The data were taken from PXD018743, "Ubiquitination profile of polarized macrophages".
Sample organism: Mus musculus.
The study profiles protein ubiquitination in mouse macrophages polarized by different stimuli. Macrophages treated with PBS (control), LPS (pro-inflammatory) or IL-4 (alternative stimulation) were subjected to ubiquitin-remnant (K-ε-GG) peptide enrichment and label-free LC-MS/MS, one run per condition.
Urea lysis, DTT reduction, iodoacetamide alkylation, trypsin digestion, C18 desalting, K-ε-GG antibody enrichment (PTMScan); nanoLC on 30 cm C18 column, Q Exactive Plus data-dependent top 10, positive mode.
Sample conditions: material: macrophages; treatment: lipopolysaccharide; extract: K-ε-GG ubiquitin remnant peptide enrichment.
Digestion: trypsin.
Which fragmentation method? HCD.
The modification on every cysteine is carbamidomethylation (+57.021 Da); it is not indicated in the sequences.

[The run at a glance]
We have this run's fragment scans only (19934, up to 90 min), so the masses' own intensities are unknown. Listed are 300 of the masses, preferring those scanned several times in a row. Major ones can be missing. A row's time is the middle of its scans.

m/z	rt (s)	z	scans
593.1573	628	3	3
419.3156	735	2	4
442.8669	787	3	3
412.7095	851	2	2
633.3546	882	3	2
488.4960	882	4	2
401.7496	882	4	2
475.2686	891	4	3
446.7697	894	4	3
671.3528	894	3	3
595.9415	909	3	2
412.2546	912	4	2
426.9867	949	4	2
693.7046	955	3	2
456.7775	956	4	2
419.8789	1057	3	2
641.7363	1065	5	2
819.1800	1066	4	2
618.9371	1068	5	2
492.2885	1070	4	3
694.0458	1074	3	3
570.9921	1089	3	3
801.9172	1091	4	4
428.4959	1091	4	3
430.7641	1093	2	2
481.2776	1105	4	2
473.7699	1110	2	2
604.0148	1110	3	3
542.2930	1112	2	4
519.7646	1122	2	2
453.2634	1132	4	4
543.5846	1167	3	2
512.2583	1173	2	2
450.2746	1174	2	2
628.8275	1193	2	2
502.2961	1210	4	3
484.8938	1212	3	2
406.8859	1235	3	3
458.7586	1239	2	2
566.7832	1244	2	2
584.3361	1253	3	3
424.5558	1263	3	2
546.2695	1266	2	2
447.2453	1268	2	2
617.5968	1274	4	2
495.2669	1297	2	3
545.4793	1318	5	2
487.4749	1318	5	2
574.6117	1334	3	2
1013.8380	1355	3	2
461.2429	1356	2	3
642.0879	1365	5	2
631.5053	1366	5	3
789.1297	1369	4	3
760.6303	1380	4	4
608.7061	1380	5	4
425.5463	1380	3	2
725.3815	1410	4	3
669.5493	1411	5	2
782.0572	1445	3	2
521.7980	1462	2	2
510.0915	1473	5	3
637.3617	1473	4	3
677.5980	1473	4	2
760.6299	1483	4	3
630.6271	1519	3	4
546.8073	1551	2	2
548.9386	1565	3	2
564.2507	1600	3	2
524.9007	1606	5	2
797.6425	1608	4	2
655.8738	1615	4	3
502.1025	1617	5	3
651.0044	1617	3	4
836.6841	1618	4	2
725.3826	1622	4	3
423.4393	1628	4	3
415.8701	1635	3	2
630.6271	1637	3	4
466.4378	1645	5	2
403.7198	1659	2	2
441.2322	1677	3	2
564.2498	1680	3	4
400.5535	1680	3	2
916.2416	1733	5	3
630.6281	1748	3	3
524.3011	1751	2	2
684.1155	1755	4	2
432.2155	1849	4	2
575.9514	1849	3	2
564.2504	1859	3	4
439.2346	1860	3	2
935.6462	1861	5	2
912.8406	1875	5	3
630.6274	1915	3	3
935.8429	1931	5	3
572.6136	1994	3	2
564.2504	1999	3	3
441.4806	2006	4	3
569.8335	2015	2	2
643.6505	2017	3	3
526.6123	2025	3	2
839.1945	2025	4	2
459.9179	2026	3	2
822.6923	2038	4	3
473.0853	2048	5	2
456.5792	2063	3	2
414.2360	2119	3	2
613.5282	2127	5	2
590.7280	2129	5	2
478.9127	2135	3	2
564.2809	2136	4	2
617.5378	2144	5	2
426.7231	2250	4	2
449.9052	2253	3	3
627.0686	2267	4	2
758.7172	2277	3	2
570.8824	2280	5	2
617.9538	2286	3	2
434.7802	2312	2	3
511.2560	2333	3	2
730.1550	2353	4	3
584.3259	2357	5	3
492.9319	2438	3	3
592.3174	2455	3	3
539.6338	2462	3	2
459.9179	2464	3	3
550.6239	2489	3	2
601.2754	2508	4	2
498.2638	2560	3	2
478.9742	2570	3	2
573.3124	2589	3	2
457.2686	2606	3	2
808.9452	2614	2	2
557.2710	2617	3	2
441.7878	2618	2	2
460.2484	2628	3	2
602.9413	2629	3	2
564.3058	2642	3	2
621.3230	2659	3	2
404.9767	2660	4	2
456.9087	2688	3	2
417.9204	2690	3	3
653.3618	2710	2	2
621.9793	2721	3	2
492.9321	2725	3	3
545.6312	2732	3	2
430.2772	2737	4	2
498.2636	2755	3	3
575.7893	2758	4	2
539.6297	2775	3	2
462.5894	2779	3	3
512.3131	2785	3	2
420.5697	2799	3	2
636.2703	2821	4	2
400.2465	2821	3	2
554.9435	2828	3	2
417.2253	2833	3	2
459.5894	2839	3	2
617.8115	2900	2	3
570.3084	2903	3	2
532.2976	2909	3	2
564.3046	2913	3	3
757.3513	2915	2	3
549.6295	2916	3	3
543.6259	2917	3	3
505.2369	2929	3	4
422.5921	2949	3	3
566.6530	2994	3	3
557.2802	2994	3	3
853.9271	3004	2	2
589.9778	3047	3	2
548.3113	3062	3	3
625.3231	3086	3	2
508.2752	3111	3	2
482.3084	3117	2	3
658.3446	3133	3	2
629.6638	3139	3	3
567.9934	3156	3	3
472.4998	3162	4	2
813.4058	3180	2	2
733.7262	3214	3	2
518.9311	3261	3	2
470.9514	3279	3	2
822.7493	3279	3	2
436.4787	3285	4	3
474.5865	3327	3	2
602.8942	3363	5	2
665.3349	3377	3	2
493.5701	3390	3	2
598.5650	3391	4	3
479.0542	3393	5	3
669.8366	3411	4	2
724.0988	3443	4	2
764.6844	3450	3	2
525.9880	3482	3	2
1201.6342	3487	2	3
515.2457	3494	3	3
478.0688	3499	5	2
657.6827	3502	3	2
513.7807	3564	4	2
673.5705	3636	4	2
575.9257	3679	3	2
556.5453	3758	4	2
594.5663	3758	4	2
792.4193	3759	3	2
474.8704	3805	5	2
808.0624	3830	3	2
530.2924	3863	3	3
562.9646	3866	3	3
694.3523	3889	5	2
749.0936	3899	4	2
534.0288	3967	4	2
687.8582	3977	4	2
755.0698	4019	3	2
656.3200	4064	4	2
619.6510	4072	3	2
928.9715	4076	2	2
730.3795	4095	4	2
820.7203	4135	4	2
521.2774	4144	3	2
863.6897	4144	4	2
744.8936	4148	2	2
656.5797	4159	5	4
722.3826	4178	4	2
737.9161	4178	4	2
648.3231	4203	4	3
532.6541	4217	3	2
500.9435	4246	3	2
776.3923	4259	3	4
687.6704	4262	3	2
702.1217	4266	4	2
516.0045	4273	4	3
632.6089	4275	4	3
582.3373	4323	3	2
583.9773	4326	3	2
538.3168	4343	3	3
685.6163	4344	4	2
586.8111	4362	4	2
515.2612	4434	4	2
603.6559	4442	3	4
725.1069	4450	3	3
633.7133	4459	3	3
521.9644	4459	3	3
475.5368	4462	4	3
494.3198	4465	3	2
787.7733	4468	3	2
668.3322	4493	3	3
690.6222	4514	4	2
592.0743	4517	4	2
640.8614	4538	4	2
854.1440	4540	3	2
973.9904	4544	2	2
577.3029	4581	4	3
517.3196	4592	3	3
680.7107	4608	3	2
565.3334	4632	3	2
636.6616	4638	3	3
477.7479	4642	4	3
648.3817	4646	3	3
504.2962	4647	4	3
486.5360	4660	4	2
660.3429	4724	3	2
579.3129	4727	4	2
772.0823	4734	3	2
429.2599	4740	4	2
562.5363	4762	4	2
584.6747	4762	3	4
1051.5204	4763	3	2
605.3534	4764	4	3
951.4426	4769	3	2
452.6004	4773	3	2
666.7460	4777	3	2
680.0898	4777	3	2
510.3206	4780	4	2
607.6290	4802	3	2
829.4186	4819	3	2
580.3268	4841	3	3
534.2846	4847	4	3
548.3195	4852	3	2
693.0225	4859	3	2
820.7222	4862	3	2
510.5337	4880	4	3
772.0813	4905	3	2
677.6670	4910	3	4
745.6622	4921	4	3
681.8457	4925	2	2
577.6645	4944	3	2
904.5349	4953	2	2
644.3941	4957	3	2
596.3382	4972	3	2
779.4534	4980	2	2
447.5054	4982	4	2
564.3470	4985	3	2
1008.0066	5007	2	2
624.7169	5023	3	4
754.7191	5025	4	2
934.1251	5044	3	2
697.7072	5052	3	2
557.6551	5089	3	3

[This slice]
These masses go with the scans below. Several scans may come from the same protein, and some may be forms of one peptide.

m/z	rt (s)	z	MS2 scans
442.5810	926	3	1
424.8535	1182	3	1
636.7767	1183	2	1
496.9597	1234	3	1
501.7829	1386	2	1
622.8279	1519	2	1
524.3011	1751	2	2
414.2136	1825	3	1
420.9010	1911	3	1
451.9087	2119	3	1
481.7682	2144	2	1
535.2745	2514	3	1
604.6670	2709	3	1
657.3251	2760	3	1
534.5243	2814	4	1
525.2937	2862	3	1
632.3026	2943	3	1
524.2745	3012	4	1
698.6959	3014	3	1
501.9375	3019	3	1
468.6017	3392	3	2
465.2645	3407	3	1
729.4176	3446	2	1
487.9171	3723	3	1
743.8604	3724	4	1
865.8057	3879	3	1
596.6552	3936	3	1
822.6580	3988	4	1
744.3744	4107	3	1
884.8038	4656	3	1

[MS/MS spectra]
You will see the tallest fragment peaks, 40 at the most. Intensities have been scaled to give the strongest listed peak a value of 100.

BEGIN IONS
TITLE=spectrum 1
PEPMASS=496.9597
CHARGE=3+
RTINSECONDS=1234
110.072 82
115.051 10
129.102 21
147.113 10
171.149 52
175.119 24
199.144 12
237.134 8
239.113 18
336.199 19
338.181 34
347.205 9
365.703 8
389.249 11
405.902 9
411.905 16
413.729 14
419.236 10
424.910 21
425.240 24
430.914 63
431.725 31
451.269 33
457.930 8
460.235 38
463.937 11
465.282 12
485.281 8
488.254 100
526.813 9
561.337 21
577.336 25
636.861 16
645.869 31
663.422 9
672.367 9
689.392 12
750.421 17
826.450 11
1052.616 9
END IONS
Marked peaks: y1 (147.11), y2 (389.25), y4 (561.34), y5 (689.39), y6 (826.45), y6^2 (413.73), y8 (1052.62), y8^2 (526.81), y9^2 (577.34), y10^2 (645.87), y10^3 (430.91), y11^3 (463.94), b2 (199.14), b3 (336.20), b6 (663.42), y1-H2O (129.10), y5-NH3 (672.37), y10-H2O^2 (636.86), b4-H2O (419.24), a2 (171.15), int(VH) (237.13), int(HT) (239.11), int(VHT) (338.18), int(VHTI) (451.27), int(HTIL) (465.28), immonium H (110.07)
Proposed peptide: VVHTILHQTAK(gg)K, probability 0.99

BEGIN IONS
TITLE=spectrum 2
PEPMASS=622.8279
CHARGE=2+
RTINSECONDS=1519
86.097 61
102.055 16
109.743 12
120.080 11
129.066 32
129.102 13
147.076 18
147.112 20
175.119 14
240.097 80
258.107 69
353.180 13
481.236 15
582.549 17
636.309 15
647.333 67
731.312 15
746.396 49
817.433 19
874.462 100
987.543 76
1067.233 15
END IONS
Marked peaks: y1 (147.11), y4 (647.33), y5 (746.40), y6 (817.43), y7 (874.46), y8 (987.54), b2 (258.11), y1-H2O (129.10), b2-H2O (240.10), b3-H2O (353.18), b5-H2O (481.24), a1 (102.06), int(GA) (129.07), immonium L/I (86.10)
Proposed peptide: EQLGAVK(gg)EEK, probability 0.99

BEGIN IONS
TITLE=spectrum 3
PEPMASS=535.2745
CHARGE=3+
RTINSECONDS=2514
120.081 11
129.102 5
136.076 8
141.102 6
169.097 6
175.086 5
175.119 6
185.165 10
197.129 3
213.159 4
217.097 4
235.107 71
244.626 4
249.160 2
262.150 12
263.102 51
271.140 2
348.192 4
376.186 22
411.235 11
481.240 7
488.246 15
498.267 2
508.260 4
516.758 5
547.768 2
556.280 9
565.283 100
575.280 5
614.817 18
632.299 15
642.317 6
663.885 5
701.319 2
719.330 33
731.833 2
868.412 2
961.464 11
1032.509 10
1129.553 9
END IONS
Marked peaks: y1 (175.12), y2 (262.15), y4 (488.25), y4^2 (244.63), y5 (575.28), y6 (632.30), y7 (719.33), y8 (961.46), y8^2 (481.24), y9 (1032.51), y9^2 (516.76), y10 (1129.55), y10^2 (565.28), y11^2 (614.82), b2 (263.10), b3 (376.19), y7-H2O (701.32), y10-H2O^2 (556.28), a2 (235.11), a3 (348.19), int(PA-CO) (141.10), int(PA) (169.10), int(IV-CO) (185.17), int(VP) (197.13), int(IV) (213.16), int(PAK(gg)) (411.24), int(PAK(gg)S) (498.27), int(PAK(gg)SGS) (642.32), immonium F (120.08)
Proposed peptide: DFIVPAK(gg)SGSPESR, probability 0.99

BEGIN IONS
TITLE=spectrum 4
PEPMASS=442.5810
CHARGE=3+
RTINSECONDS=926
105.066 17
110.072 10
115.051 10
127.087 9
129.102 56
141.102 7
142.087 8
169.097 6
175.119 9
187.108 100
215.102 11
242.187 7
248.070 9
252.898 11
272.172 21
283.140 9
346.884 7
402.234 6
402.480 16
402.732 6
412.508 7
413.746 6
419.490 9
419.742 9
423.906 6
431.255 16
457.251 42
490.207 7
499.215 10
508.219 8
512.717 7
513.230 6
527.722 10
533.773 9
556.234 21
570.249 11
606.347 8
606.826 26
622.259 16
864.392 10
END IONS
Marked peaks: y1 (175.12), y2 (272.17), y4 (457.25), y9^2 (606.83), b2 (242.19), y8-H2O^2 (533.77)
Proposed peptide: LKQEQK(gg)GQPR, probability 0.98

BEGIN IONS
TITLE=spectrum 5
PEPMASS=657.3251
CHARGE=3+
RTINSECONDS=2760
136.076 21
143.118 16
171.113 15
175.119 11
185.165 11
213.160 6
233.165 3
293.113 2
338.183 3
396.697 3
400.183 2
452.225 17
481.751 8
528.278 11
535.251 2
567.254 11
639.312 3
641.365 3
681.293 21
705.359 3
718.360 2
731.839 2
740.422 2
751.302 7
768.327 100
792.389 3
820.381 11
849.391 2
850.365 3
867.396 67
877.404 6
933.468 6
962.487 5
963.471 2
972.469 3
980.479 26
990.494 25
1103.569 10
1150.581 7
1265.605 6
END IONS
Marked peaks: y1 (175.12), y2 (338.18), y3 (452.23), y4 (567.25), y5 (681.29), y6 (768.33), y7 (867.40), y8 (980.48), y10 (1150.58), y11 (1265.61), b2 (171.11), b5 (705.36), b6 (820.38), b7 (877.40), b8 (990.49), b9 (1103.57), y6-NH3 (751.30), y7-H2O (849.39), y7-NH3 (850.37), b8-H2O (972.47), a2 (143.12), a6 (792.39), a8 (962.49), int(IV-CO) (185.17), int(IV) (213.16), int(YE) (293.11), int(K(gg)DGI) (528.28), int(YEK(gg)) (535.25), immonium Y (136.08)
Proposed peptide: VAYEK(gg)DGIIVSNDNYR, probability 0.99

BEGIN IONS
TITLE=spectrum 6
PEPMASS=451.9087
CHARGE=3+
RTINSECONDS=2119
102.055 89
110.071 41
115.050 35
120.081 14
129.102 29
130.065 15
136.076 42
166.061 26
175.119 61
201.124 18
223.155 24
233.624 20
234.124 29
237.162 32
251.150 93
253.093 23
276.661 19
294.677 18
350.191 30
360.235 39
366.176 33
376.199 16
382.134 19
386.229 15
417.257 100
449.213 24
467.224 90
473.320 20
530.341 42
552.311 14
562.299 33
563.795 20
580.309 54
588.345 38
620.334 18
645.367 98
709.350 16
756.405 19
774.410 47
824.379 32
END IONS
Marked peaks: y1 (175.12), y2 (417.26), y3 (530.34), y4 (645.37), y5 (774.41), b2 (251.15), b3 (366.18), b4 (467.22), b5 (580.31), b6 (709.35), b7 (824.38), y5-H2O (756.41), b4-H2O (449.21), b5-H2O (562.30), a2 (223.16), a5 (552.31), int(HD) (253.09), immonium E (102.06), immonium H (110.07)
Proposed peptide: LHDTLEDIK(gg)R, probability 0.99

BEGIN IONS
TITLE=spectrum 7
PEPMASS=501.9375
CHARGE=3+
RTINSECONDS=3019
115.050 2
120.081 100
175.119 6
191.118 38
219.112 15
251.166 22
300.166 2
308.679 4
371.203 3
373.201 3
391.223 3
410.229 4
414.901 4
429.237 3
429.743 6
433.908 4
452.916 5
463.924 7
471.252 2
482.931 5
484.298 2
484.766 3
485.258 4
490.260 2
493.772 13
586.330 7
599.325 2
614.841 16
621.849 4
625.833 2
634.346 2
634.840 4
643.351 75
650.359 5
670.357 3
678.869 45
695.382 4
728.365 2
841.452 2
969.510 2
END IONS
Marked peaks: y1 (175.12), y6^2 (373.20), y7^2 (429.74), y10^2 (614.84), y10^3 (410.23), b8^2 (493.77), y6-NH3 (728.37), y7-NH3 (841.45), b6-H2O^2 (371.20), b8-NH3 (969.51), b8-H2O^2 (484.77), b8-NH3^2 (485.26)
Proposed peptide: KM(ox)ELQINIQNTR, probability 0.35

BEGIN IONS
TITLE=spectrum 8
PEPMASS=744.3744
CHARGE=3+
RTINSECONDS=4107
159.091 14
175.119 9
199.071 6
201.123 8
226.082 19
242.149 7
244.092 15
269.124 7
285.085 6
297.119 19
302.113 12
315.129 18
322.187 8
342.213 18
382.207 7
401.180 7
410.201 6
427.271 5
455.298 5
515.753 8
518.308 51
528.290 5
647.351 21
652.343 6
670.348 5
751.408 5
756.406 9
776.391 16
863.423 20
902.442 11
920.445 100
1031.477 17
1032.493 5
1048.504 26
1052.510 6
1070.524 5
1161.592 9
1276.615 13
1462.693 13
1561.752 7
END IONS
Marked peaks: y1 (175.12), y2 (322.19), y4 (518.31), y5 (647.35), y6 (776.39), y7 (863.42), y8 (920.45), y9 (1048.50), y10 (1161.59), y11 (1276.62), y12 (1462.69), y13 (1561.75), b2 (244.09), b3 (315.13), b5 (670.35), b8 (1070.52), y9-NH3 (1031.48), y9-H2O^2 (515.75), b2-H2O (226.08), b3-H2O (297.12), b4-H2O (410.20), b5-H2O (652.34), b6-H2O (751.41), b8-H2O (1052.51), int(LQ) (242.15), int(WD) (302.11), int(K(gg)V) (342.21), int(VWD) (401.18), int(LK(gg)V) (455.30), int(K(gg)VW) (528.29), immonium W (159.09)
Proposed peptide: ENALK(gg)VWDLQGSEEPVFR, probability 0.99

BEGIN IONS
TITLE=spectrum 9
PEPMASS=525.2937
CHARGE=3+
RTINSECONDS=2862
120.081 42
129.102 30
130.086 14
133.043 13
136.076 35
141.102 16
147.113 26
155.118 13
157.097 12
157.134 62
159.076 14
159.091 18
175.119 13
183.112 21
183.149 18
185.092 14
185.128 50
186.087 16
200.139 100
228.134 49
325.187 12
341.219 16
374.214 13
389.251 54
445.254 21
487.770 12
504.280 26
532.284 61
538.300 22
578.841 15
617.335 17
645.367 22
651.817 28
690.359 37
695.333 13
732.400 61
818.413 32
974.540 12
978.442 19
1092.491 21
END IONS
Marked peaks: y1 (175.12), y3 (374.21), y4 (445.25), y5 (532.28), y6 (645.37), y7 (732.40), y8 (974.54), y8^2 (487.77), y9^2 (538.30), y11^2 (617.34), b2 (228.13), b3 (341.22), a2 (200.14)
Proposed peptide: NLISATK(gg)SLSAAQR, probability 0.99

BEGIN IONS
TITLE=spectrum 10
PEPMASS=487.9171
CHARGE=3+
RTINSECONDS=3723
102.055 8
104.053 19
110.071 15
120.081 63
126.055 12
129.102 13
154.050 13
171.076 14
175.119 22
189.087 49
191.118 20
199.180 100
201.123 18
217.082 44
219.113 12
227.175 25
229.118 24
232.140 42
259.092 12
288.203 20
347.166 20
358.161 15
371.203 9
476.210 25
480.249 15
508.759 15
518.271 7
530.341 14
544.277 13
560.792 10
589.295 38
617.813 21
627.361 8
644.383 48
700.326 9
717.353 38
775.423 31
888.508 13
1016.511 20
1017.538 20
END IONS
Marked peaks: y1 (175.12), y2 (288.20), y3 (530.34), y4 (644.38), y5 (775.42), y6 (888.51), b2 (217.08), y4-NH3 (627.36), a2 (189.09), int(EVE) (358.16), immonium E (102.06), immonium M (104.05)
Proposed peptide: SEVEELMNK(gg)IR, probability 0.99

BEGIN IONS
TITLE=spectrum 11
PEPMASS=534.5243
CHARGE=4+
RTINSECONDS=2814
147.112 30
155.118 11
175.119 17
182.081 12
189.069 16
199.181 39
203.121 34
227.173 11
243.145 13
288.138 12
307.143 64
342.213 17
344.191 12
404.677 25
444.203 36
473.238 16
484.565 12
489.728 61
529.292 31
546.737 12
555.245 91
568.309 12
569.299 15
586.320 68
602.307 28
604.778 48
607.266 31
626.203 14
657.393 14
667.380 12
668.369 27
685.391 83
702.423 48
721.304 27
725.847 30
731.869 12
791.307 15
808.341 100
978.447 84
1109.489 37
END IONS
Marked peaks: y1 (147.11), y2 (307.14), y3 (444.20), y4 (607.27), y5 (721.30), y6 (808.34), y6^2 (404.68), y8 (978.45), y8^2 (489.73), y9 (1109.49), y9^2 (555.25), y10^2 (604.78), y11^2 (725.85), b2 (243.15), b3 (344.19), b4 (473.24), b5 (586.32), b6 (685.39), y6-NH3 (791.31), y9-NH3^2 (546.74), b5-H2O (568.31), b5-NH3 (569.30), b6-H2O (667.38), b6-NH3 (668.37), a6 (657.39), int(MG) (189.07), int(VMG) (288.14), int(VK(gg)) (342.21)
Proposed peptide: KNTELVK(gg)VMGLSNYHCK, probability 0.99

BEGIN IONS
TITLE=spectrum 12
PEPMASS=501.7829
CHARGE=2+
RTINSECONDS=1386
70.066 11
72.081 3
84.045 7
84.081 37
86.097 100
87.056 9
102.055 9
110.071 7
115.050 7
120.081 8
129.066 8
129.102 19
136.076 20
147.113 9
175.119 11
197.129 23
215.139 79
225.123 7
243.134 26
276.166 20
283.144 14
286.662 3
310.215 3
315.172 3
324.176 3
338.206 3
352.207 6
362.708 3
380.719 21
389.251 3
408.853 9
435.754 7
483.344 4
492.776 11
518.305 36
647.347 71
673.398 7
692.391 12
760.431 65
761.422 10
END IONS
Marked peaks: y1 (175.12), y2 (276.17), y3 (518.31), y4 (647.35), y4^2 (324.18), y5 (760.43), y5^2 (380.72), b2 (243.13), y4-H2O^2 (315.17), b2-H2O (225.12), b3-H2O (338.21), a1 (102.06), a2 (215.14), parent-H2O^2 (492.78), immonium E-H2O (84.05), immonium L/I (86.10)
Proposed peptide: EIIEK(gg)TR, probability 0.85

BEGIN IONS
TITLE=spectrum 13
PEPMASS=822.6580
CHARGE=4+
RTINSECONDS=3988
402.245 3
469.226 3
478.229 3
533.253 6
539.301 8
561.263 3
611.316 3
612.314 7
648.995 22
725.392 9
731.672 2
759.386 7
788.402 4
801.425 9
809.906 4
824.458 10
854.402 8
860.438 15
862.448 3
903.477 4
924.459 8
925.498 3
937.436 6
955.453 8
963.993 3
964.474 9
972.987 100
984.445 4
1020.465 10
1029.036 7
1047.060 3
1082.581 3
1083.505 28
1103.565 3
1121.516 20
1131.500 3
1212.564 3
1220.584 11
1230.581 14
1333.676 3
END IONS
Marked peaks: y3 (402.25), y4 (539.30), y6 (759.39), y7 (860.44), y8 (1020.47), y9 (1121.52), y9^2 (561.26), y10 (1220.58), y11 (1333.68), y12^2 (788.40), y15^2 (924.46), y16^2 (972.99), y16^3 (649.00), b5 (611.32), b7 (854.40), b8 (955.45), b9 (1083.51), b10 (1230.58), y16-H2O^2 (963.99), y16-NH3^2 (964.47), b8-H2O (937.44), b10-H2O (1212.56), int(PGSQK(gg)L) (725.39)
Proposed peptide: VPIWDQDTQFLPGSQK(gg)LVTCTGYHQVR, probability 0.98

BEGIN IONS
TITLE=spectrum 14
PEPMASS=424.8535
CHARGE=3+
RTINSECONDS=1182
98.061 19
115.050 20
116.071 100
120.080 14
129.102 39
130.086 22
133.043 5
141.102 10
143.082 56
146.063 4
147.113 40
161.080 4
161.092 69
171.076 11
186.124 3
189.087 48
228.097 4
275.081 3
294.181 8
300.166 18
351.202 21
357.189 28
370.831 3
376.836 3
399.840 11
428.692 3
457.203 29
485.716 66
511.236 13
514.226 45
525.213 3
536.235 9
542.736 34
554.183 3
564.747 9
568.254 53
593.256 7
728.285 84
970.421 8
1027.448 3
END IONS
Marked peaks: y1 (147.11), y2 (294.18), y3 (351.20), y4 (511.24), y5 (568.25), y6 (728.29), y7 (970.42), y7^2 (485.72), y8 (1027.45), y8^2 (514.23), y9^2 (542.74), y10^2 (593.26), b2 (189.09), y1-H2O (129.10), y1-NH3 (130.09), b2-H2O (171.08), b3-H2O (228.10), a2 (161.09), int(GG) (115.05), int(GCG) (275.08), int(GK(gg)) (300.17), int(GGK(gg)) (357.19), immonium F (120.08), immonium C(cam) (133.04)
Proposed peptide: STGGK(gg)CGCGFK, probability 0.99

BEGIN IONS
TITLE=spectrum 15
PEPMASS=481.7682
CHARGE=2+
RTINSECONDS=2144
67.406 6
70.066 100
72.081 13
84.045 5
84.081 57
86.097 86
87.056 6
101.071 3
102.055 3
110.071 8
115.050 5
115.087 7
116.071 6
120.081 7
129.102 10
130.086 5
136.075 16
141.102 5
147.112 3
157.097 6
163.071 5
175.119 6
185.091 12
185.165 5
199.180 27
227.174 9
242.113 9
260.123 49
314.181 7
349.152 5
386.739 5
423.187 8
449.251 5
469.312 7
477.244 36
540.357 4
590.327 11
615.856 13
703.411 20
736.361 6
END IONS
Marked peaks: y2 (163.07), y3 (260.12), y4 (423.19), y6 (736.36), b2 (227.17), b3 (469.31), b5 (703.41), y3-H2O (242.11), a2 (199.18), int(PS-CO) (157.10), int(PS) (185.09), int(K(gg)A) (314.18), int(K(gg)AY) (477.24), int(LK(gg)AY) (590.33), immonium P (70.07), immonium L/I (86.10), immonium Y (136.08)
Proposed peptide: ILK(gg)AYPSG, probability 0.99

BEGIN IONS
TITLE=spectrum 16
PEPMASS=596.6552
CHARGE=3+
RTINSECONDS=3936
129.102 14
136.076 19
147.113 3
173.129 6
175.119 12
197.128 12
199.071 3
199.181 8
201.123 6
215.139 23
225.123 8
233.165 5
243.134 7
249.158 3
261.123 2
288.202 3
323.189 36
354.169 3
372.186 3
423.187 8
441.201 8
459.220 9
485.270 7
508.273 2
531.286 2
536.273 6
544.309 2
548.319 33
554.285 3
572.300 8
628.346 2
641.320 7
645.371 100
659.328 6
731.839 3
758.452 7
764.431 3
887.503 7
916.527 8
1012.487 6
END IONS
Marked peaks: y1 (175.12), y2 (288.20), y4 (548.32), y5 (645.37), y5^2 (323.19), y6 (758.45), y7 (887.50), b2 (243.13), b5 (572.30), b6 (659.33), y4-NH3 (531.29), y5-NH3 (628.35), b2-H2O (225.12), b3-H2O (354.17), b4-H2O (441.20), b5-H2O (554.29), b6-H2O (641.32), b8-H2O (1012.49), a2 (215.14), int(SL-CO) (173.13), int(SL) (201.12), int(PY) (261.12), int(K(gg)E) (372.19), int(SK(gg)E) (459.22), int(K(gg)EL) (485.27), immonium Y (136.08)
Proposed peptide: ELESLSK(gg)ELPPYLR, probability 0.99

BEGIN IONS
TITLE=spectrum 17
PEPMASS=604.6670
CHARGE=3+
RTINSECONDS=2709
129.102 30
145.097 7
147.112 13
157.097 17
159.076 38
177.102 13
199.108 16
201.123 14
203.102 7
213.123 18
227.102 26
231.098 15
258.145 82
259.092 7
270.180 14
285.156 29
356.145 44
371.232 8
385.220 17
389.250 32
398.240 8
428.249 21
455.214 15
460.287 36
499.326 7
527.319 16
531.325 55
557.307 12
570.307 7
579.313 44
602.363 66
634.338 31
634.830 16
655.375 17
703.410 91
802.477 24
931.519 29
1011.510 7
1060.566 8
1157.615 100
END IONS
Marked peaks: y1 (147.11), y2 (389.25), y3 (460.29), y4 (531.33), y5 (602.36), y6 (703.41), y7 (802.48), y8 (931.52), y9 (1060.57), y10 (1157.62), y10^2 (579.31), b2 (159.08), b3 (258.15), b4 (371.23), b5 (428.25), b6 (527.32), b7 (655.38), y1-H2O (129.10), y10-H2O^2 (570.31), y11-H2O^2 (634.34), y11-NH3^2 (634.83), a6 (499.33), int(GV) (157.10), int(PE-CO) (199.11), int(VT) (201.12), int(PE) (227.10), int(EE-CO) (231.10), int(EE) (259.09), int(GVI) (270.18), int(GVQ) (285.16), int(PEE) (356.15), int(AAK(gg)) (385.22), int(IGVQ) (398.24), int(PEEV) (455.21)
Proposed peptide: TGVIGVQPEEVTAAAK(gg)K, probability 0.99

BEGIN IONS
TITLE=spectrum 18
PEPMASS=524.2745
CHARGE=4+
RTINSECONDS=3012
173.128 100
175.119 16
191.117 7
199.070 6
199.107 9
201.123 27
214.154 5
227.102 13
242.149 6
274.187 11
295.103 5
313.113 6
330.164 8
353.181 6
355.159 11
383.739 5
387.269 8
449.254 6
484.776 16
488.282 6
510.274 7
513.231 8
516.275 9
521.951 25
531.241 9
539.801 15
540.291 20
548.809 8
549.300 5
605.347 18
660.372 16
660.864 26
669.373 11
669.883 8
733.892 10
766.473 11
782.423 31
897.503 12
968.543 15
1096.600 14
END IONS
Marked peaks: y1 (175.12), y2 (274.19), y3 (387.27), y5 (766.47), y5^2 (383.74), y6 (897.50), y6^2 (449.25), y7 (968.54), y7^2 (484.78), y8 (1096.60), y8^2 (548.81), y9^2 (605.35), y10^2 (669.37), y11^2 (733.89), y12^2 (782.42), y12^3 (521.95), b2 (201.12), b3 (330.16), b5 (531.24), y8-NH3^2 (540.29), y10-NH3^2 (660.86), b5-H2O (513.23), a2 (173.13), int(PE-CO) (199.11), int(QL-CO) (214.15), int(PE) (227.10), int(QL) (242.15), int(PEQ) (355.16)
Proposed peptide: SLESNPEQLQAMK(gg)HIVR, probability 0.99

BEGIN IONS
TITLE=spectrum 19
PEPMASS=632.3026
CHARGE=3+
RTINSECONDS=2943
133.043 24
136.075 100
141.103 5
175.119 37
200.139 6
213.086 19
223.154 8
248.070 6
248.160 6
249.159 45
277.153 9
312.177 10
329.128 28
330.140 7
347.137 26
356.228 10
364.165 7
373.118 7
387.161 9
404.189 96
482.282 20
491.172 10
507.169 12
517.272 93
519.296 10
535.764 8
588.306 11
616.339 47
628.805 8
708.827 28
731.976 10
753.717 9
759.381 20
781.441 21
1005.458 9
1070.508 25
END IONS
Marked peaks: y1 (175.12), y4 (404.19), y5 (517.27), y6 (616.34), y10 (1005.46), b2 (277.15), b3 (519.30), y3-NH3 (330.14), y4-NH3 (387.16), a2 (249.16), int(IK(gg)) (356.23), immonium C(cam) (133.04), immonium Y (136.08)
Proposed peptide: YIK(gg)LEEDGGCVIGGDR, probability 0.90

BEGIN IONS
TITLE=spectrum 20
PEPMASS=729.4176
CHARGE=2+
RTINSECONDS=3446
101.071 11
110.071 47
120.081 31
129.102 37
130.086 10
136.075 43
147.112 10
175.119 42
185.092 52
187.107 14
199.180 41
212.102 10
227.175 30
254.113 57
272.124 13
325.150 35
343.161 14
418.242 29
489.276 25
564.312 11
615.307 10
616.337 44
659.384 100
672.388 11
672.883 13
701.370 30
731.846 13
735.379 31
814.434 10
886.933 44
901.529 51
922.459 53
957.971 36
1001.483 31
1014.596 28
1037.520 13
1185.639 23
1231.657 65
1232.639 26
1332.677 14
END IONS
Marked peaks: y1 (175.12), y4 (418.24), y5 (489.28), y7 (659.38), y8 (901.53), y9 (1014.60), y11 (1231.66), y11^2 (616.34), y12^2 (672.88), b2 (227.18), a2 (199.18)
Proposed peptide: LLGCLK(gg)GLAGSVR, probability 0.99

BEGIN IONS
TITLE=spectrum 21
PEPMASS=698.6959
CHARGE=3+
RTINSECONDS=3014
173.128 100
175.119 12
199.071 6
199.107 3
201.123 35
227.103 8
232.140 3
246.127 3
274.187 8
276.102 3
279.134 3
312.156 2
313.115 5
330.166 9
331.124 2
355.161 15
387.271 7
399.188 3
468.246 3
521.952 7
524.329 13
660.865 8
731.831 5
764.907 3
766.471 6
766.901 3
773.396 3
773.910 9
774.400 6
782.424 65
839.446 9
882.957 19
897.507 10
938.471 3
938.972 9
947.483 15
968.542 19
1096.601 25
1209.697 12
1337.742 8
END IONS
The same neutral mass as scan 18, at another charge and at about the same time. Recurring here: that scan's y1, y2, y3, y5, y6, y7, y8 and y12^2.
Marked peaks: y1 (175.12), y2 (274.19), y3 (387.27), y4 (524.33), y5 (766.47), y6 (897.51), y7 (968.54), y8 (1096.60), y9 (1209.70), y10 (1337.74), y12^2 (782.42), y13^2 (839.45), y14^2 (882.96), y15^2 (947.48), b2 (201.12), b3 (330.17), y10-NH3^2 (660.87), y12-NH3^2 (773.91), y15-H2O^2 (938.47), y15-NH3^2 (938.97), b3-H2O (312.16), b4-H2O (399.19), a2 (173.13), int(PE-CO) (199.11), int(PE) (227.10), int(ESN-H2O) (313.12), int(ESN) (331.12), int(PEQ) (355.16), int(PEQL) (468.25)
Proposed peptide: SLESNPEQLQAMK(gg)HIVR, probability 0.99

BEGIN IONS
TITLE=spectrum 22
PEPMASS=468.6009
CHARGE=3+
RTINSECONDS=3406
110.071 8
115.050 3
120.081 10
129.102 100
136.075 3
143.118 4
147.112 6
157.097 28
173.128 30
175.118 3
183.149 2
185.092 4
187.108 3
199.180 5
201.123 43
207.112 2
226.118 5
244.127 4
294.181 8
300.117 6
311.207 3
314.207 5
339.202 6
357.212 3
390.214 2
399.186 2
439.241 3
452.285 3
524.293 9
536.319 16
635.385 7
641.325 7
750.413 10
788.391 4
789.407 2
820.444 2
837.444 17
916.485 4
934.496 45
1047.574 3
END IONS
Marked peaks: y1 (147.11), y2 (294.18), y3 (536.32), y4 (635.39), y5 (750.41), y6 (837.44), y7 (934.50), y8 (1047.57), y8^2 (524.29), b2 (157.10), b3 (244.13), b4 (357.21), y7-H2O (916.49), b3-H2O (226.12), b4-H2O (339.20), b5-H2O (452.29), a2 (129.10), int(SL-CO) (173.13), int(PS) (185.09), int(VS) (187.11), int(SL) (201.12), int(PSD) (300.12), int(SLL) (314.21), int(K(gg)F) (390.21), int(PSDV) (399.19), int(PSDVK(gg)) (641.33), int(PSDVK(gg)F) (788.39), immonium F (120.08)
Proposed peptide: GVSLLPSDVK(gg)FK, probability 0.99

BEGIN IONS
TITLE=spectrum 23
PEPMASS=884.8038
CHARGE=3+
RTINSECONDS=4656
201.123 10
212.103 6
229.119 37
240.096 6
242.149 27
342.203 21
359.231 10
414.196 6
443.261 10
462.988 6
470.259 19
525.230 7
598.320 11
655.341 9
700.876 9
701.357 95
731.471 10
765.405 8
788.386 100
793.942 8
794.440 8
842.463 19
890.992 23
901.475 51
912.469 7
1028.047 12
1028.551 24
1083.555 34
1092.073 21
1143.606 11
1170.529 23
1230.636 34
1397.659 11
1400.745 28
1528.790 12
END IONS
Marked peaks: y7 (701.36), y8 (788.39), y9 (901.48), y10 (1143.61), y11 (1230.64), y13 (1400.75), y13^2 (700.88), y14 (1528.79), y19^2 (1028.05), y20^2 (1092.07), b2 (229.12), b3 (342.20), b4 (470.26), b5 (598.32), b6 (655.34), y20-NH3^2 (1083.56), a2 (201.12), int(LQ) (242.15), int(GQDL) (414.20), int(LSK(gg)) (443.26), y19^2 13C (1028.55)
Proposed peptide: LDLQQGQDLLQGLSK(gg)LSPSTSGPR, probability 0.99

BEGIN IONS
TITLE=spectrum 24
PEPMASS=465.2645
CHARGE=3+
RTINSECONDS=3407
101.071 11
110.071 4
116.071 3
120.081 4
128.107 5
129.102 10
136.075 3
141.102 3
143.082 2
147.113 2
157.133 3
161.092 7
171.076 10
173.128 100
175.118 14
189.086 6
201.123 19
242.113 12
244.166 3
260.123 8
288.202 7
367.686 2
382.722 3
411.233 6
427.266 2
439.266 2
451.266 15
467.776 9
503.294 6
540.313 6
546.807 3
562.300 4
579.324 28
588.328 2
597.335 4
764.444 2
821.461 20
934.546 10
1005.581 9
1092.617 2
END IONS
Marked peaks: y1 (175.12), y2 (288.20), y3 (451.27), y4 (579.32), y5 (821.46), y5^2 (411.23), y6 (934.55), y6^2 (467.78), y7 (1005.58), y7^2 (503.29), y8 (1092.62), y8^2 (546.81), y9^2 (597.34), b2 (201.12), y4-NH3 (562.30), y9-H2O^2 (588.33), a2 (173.13), int(TS-CO) (161.09), int(TS-H2O) (171.08), int(TS) (189.09), int(TSA-H2O) (242.11), int(TSA) (260.12), int(ALK(gg)) (427.27), immonium Q (101.07), immonium Y (136.08)
Proposed peptide: TVTSALK(gg)QYLR, probability 0.99

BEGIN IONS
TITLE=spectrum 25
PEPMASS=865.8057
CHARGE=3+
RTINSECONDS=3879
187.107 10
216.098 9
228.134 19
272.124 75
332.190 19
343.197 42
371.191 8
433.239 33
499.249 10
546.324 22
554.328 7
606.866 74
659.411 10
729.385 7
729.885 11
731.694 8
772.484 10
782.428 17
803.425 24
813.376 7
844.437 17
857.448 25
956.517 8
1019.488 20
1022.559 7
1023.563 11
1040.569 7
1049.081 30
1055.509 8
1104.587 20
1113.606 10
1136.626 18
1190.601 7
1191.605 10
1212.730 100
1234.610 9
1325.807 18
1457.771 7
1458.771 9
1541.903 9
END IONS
Marked peaks: y3 (332.19), y4 (433.24), y5 (546.32), y6 (659.41), y7 (772.48), y10 (1212.73), y10^2 (606.87), y11 (1325.81), y18^2 (1049.08), b3 (272.12), b4 (371.19), b5 (499.25), b8 (813.38), b10 (1055.51), y18-NH3^2 (1040.57), y19-NH3^2 (1104.59), a4 (343.20), int(SQ) (216.10), int(VQ) (228.13), int(LPTK(gg)) (554.33)
Proposed peptide: VGDVQGQELESQLPTK(gg)IILTGQK, probability 0.99

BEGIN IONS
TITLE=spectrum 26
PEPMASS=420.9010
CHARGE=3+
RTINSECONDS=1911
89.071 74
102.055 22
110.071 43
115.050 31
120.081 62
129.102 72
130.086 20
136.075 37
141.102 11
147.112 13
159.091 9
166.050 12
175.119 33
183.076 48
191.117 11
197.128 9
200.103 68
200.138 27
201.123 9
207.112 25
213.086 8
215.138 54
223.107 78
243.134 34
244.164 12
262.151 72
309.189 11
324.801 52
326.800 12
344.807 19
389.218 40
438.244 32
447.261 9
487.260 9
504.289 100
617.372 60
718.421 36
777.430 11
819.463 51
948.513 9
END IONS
Marked peaks: y1 (175.12), y2 (262.15), y3 (504.29), y4 (617.37), y4^2 (309.19), y5 (718.42), y6 (819.46), y7 (948.51), b2 (200.10), y3-NH3 (487.26), b2-NH3 (183.08), immonium E (102.06)
Proposed peptide: AQLETTLK(gg)SR, probability 0.99

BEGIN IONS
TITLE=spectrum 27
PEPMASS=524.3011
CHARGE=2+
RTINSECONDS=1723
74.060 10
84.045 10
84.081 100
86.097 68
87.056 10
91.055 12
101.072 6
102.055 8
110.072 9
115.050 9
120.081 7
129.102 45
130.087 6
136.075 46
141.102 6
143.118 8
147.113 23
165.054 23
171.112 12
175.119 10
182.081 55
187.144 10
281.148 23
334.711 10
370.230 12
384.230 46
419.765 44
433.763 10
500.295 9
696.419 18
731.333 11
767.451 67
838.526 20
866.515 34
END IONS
Marked peaks: y1 (182.08), y2 (281.15), b3 (500.30), b5 (696.42), b6 (767.45), b6^2 (384.23), b7 (866.52), b7^2 (433.76), a1 (74.06), a7 (838.53), immonium Y (136.08)
Proposed peptide: TK(gg)RPVAVY, probability 0.98

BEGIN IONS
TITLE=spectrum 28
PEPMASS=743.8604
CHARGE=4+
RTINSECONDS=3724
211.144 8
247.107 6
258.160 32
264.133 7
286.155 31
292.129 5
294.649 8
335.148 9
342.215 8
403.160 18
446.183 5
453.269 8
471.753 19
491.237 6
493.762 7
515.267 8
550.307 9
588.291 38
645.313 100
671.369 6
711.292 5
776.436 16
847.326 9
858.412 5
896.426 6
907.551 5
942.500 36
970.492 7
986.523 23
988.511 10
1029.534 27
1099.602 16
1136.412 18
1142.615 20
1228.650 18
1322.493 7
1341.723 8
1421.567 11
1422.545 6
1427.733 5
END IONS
Marked peaks: y2 (335.15), y4 (491.24), y5 (588.29), y5^2 (294.65), y6 (645.31), y8 (986.52), y8^2 (493.76), y9 (1099.60), y9^2 (550.31), y10 (1228.65), y11 (1341.72), y11^2 (671.37), y13^2 (776.44), y23^3 (896.43), b2 (286.16), b3 (446.18), b12 (1421.57), b12^2 (711.29), a2 (258.16), int(PL) (211.14), int(K(gg)V) (342.22), int(PLLE) (453.27)
Proposed peptide: VWCENDKEASSDPLLELK(gg)VGPGVCR, probability 0.90

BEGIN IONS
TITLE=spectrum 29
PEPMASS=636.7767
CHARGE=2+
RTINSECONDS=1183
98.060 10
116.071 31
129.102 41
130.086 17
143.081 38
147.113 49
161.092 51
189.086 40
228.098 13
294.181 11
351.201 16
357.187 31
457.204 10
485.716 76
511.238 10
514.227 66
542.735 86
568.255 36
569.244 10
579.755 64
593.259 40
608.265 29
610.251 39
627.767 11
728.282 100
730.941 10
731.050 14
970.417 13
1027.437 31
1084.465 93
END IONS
Same neutral mass as scan 14, in a different charge state and at about the same time. Recurring here: that scan's y5, y6, y7, y7^2, y8, y8^2, y9^2 and y10^2.
Marked peaks: y1 (147.11), y2 (294.18), y3 (351.20), y4 (511.24), y5 (568.26), y6 (728.28), y7 (970.42), y7^2 (485.72), y8 (1027.44), y8^2 (514.23), y9 (1084.47), y9^2 (542.74), y10^2 (593.26), b2 (189.09), y1-H2O (129.10), y1-NH3 (130.09), b3-H2O (228.10), a2 (161.09), parent-H2O^2 (627.77), int(GGK(gg)) (357.19)
Proposed peptide: STGGK(gg)CGCGFK, probability 0.99

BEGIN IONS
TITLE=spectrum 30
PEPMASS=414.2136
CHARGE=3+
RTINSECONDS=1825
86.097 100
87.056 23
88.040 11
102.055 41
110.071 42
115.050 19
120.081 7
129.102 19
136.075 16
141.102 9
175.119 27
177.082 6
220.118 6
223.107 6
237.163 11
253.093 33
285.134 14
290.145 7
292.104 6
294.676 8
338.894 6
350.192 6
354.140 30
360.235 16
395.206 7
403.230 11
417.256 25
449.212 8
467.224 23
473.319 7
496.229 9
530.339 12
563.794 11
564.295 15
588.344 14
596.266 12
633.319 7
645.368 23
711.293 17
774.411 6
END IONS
Against scan 6, this peptide measures about 113.09 Da lighter. Recurring here: scan 6's y1, y2, y3, y4 and y5. Moved by the same mass: scan 6's b3 to 253.09 (b2 here), b4 to 354.14 (b3 here), b5 to 467.22 (b4 here), b6 to 596.27 (b5 here), b7 to 711.29 (b6 here).
Marked peaks: y1 (175.12), y2 (417.26), y3 (530.34), y4 (645.37), y5 (774.41), b2 (253.09), b3 (354.14), b4 (467.22), b5 (596.27), b6 (711.29), b4-H2O (449.21), immonium L/I (86.10), immonium D (88.04), immonium E (102.06), immonium H (110.07)
Proposed peptide: HDTLEDIK(gg)R, probability 0.99

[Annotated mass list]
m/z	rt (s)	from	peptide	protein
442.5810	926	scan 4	LKQEQK(gg)GQPR	Vcpip1
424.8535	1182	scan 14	STGGK(gg)CGCGFK	Vcpip1
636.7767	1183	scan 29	STGGK(gg)CGCGFK	Vcpip1
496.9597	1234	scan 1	VVHTILHQTAK(gg)K	Vcpip1
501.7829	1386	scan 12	EIIEK(gg)TR	Pals1
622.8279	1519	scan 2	EQLGAVK(gg)EEK	Arhgap10
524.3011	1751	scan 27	TK(gg)RPVAVY	Arhgap10
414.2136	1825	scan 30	HDTLEDIK(gg)R	Vcpip1
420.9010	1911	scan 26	AQLETTLK(gg)SR	Mov10
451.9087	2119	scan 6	LHDTLEDIK(gg)R	Vcpip1
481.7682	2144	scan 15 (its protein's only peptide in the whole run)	ILK(gg)AYPSG	Ppil1 (rests on one peptide)
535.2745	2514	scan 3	DFIVPAK(gg)SGSPESR	Arhgap10
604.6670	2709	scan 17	TGVIGVQPEEVTAAAK(gg)K	Vcpip1
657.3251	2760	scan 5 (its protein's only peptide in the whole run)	VAYEK(gg)DGIIVSNDNYR	Zc3h12d (rests on one peptide)
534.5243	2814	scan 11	KNTELVK(gg)VMGLSNYHCK	Vcpip1
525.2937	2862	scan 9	NLISATK(gg)SLSAAQR	Arhgap10
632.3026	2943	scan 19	YIK(gg)LEEDGGCVIGGDR	Vcpip1
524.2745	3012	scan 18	SLESNPEQLQAMK(gg)HIVR	Mov10
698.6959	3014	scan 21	SLESNPEQLQAMK(gg)HIVR	Mov10
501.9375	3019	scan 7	KM(ox)ELQINIQNTR (only a guess)	Arhgap10, if the peptide is right
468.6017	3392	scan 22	GVSLLPSDVK(gg)FK	Mov10
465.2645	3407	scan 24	TVTSALK(gg)QYLR	Arhgap10
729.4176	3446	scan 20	LLGCLK(gg)GLAGSVR	Wdr74
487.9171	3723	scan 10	SEVEELMNK(gg)IR	Arhgap10
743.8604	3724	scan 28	VWCENDKEASSDPLLELK(gg)VGPGVCR	Wdr74
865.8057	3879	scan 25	VGDVQGQELESQLPTK(gg)IILTGQK	Vcpip1
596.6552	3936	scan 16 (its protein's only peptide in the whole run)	ELESLSK(gg)ELPPYLR	Ube2l6 (rests on one peptide)
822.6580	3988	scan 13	VPIWDQDTQFLPGSQK(gg)LVTCTGYHQVR	Wdr74
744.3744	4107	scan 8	ENALK(gg)VWDLQGSEEPVFR	Wdr74
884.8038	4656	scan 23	LDLQQGQDLLQGLSK(gg)LSPSTSGPR	Mov10

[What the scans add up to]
- Scans 1, 4, 6, 11, 14, 17, 19, 25, 29 and 30: 9 peptides of Deubiquitinating protein VCPIP1 (Vcpip1, Q8CDG3). These scans cover residues 111-127, 190-199, 387-402, 442-458, 566-576, 646-657, 675-697 and 734-743 of its 1220 residues.
- Scans 2, 3, 9, 10, 24 and 27: 6 peptides of Rho GTPase-activating protein 10 (Arhgap10, Q6Y5D8). These scans cover residues 45-58, 122-131, 244-254, 454-464, 478-491 and 607-614 of its 786 residues. Scan 7 may belong here too.
- Scans 8, 13, 20 and 28: 4 peptides of WD repeat-containing protein 74 (Wdr74, Q8VCG3). These scans cover residues 111-135, 152-169, 182-208 and 261-273 of its 384 residues.
- Scans 18, 21, 22, 23 and 26: 4 peptides of Putative helicase MOV-10 (Mov10, P23249). These scans cover residues 326-335, 481-492, 497-513 and 954-977 of its 1004 residues.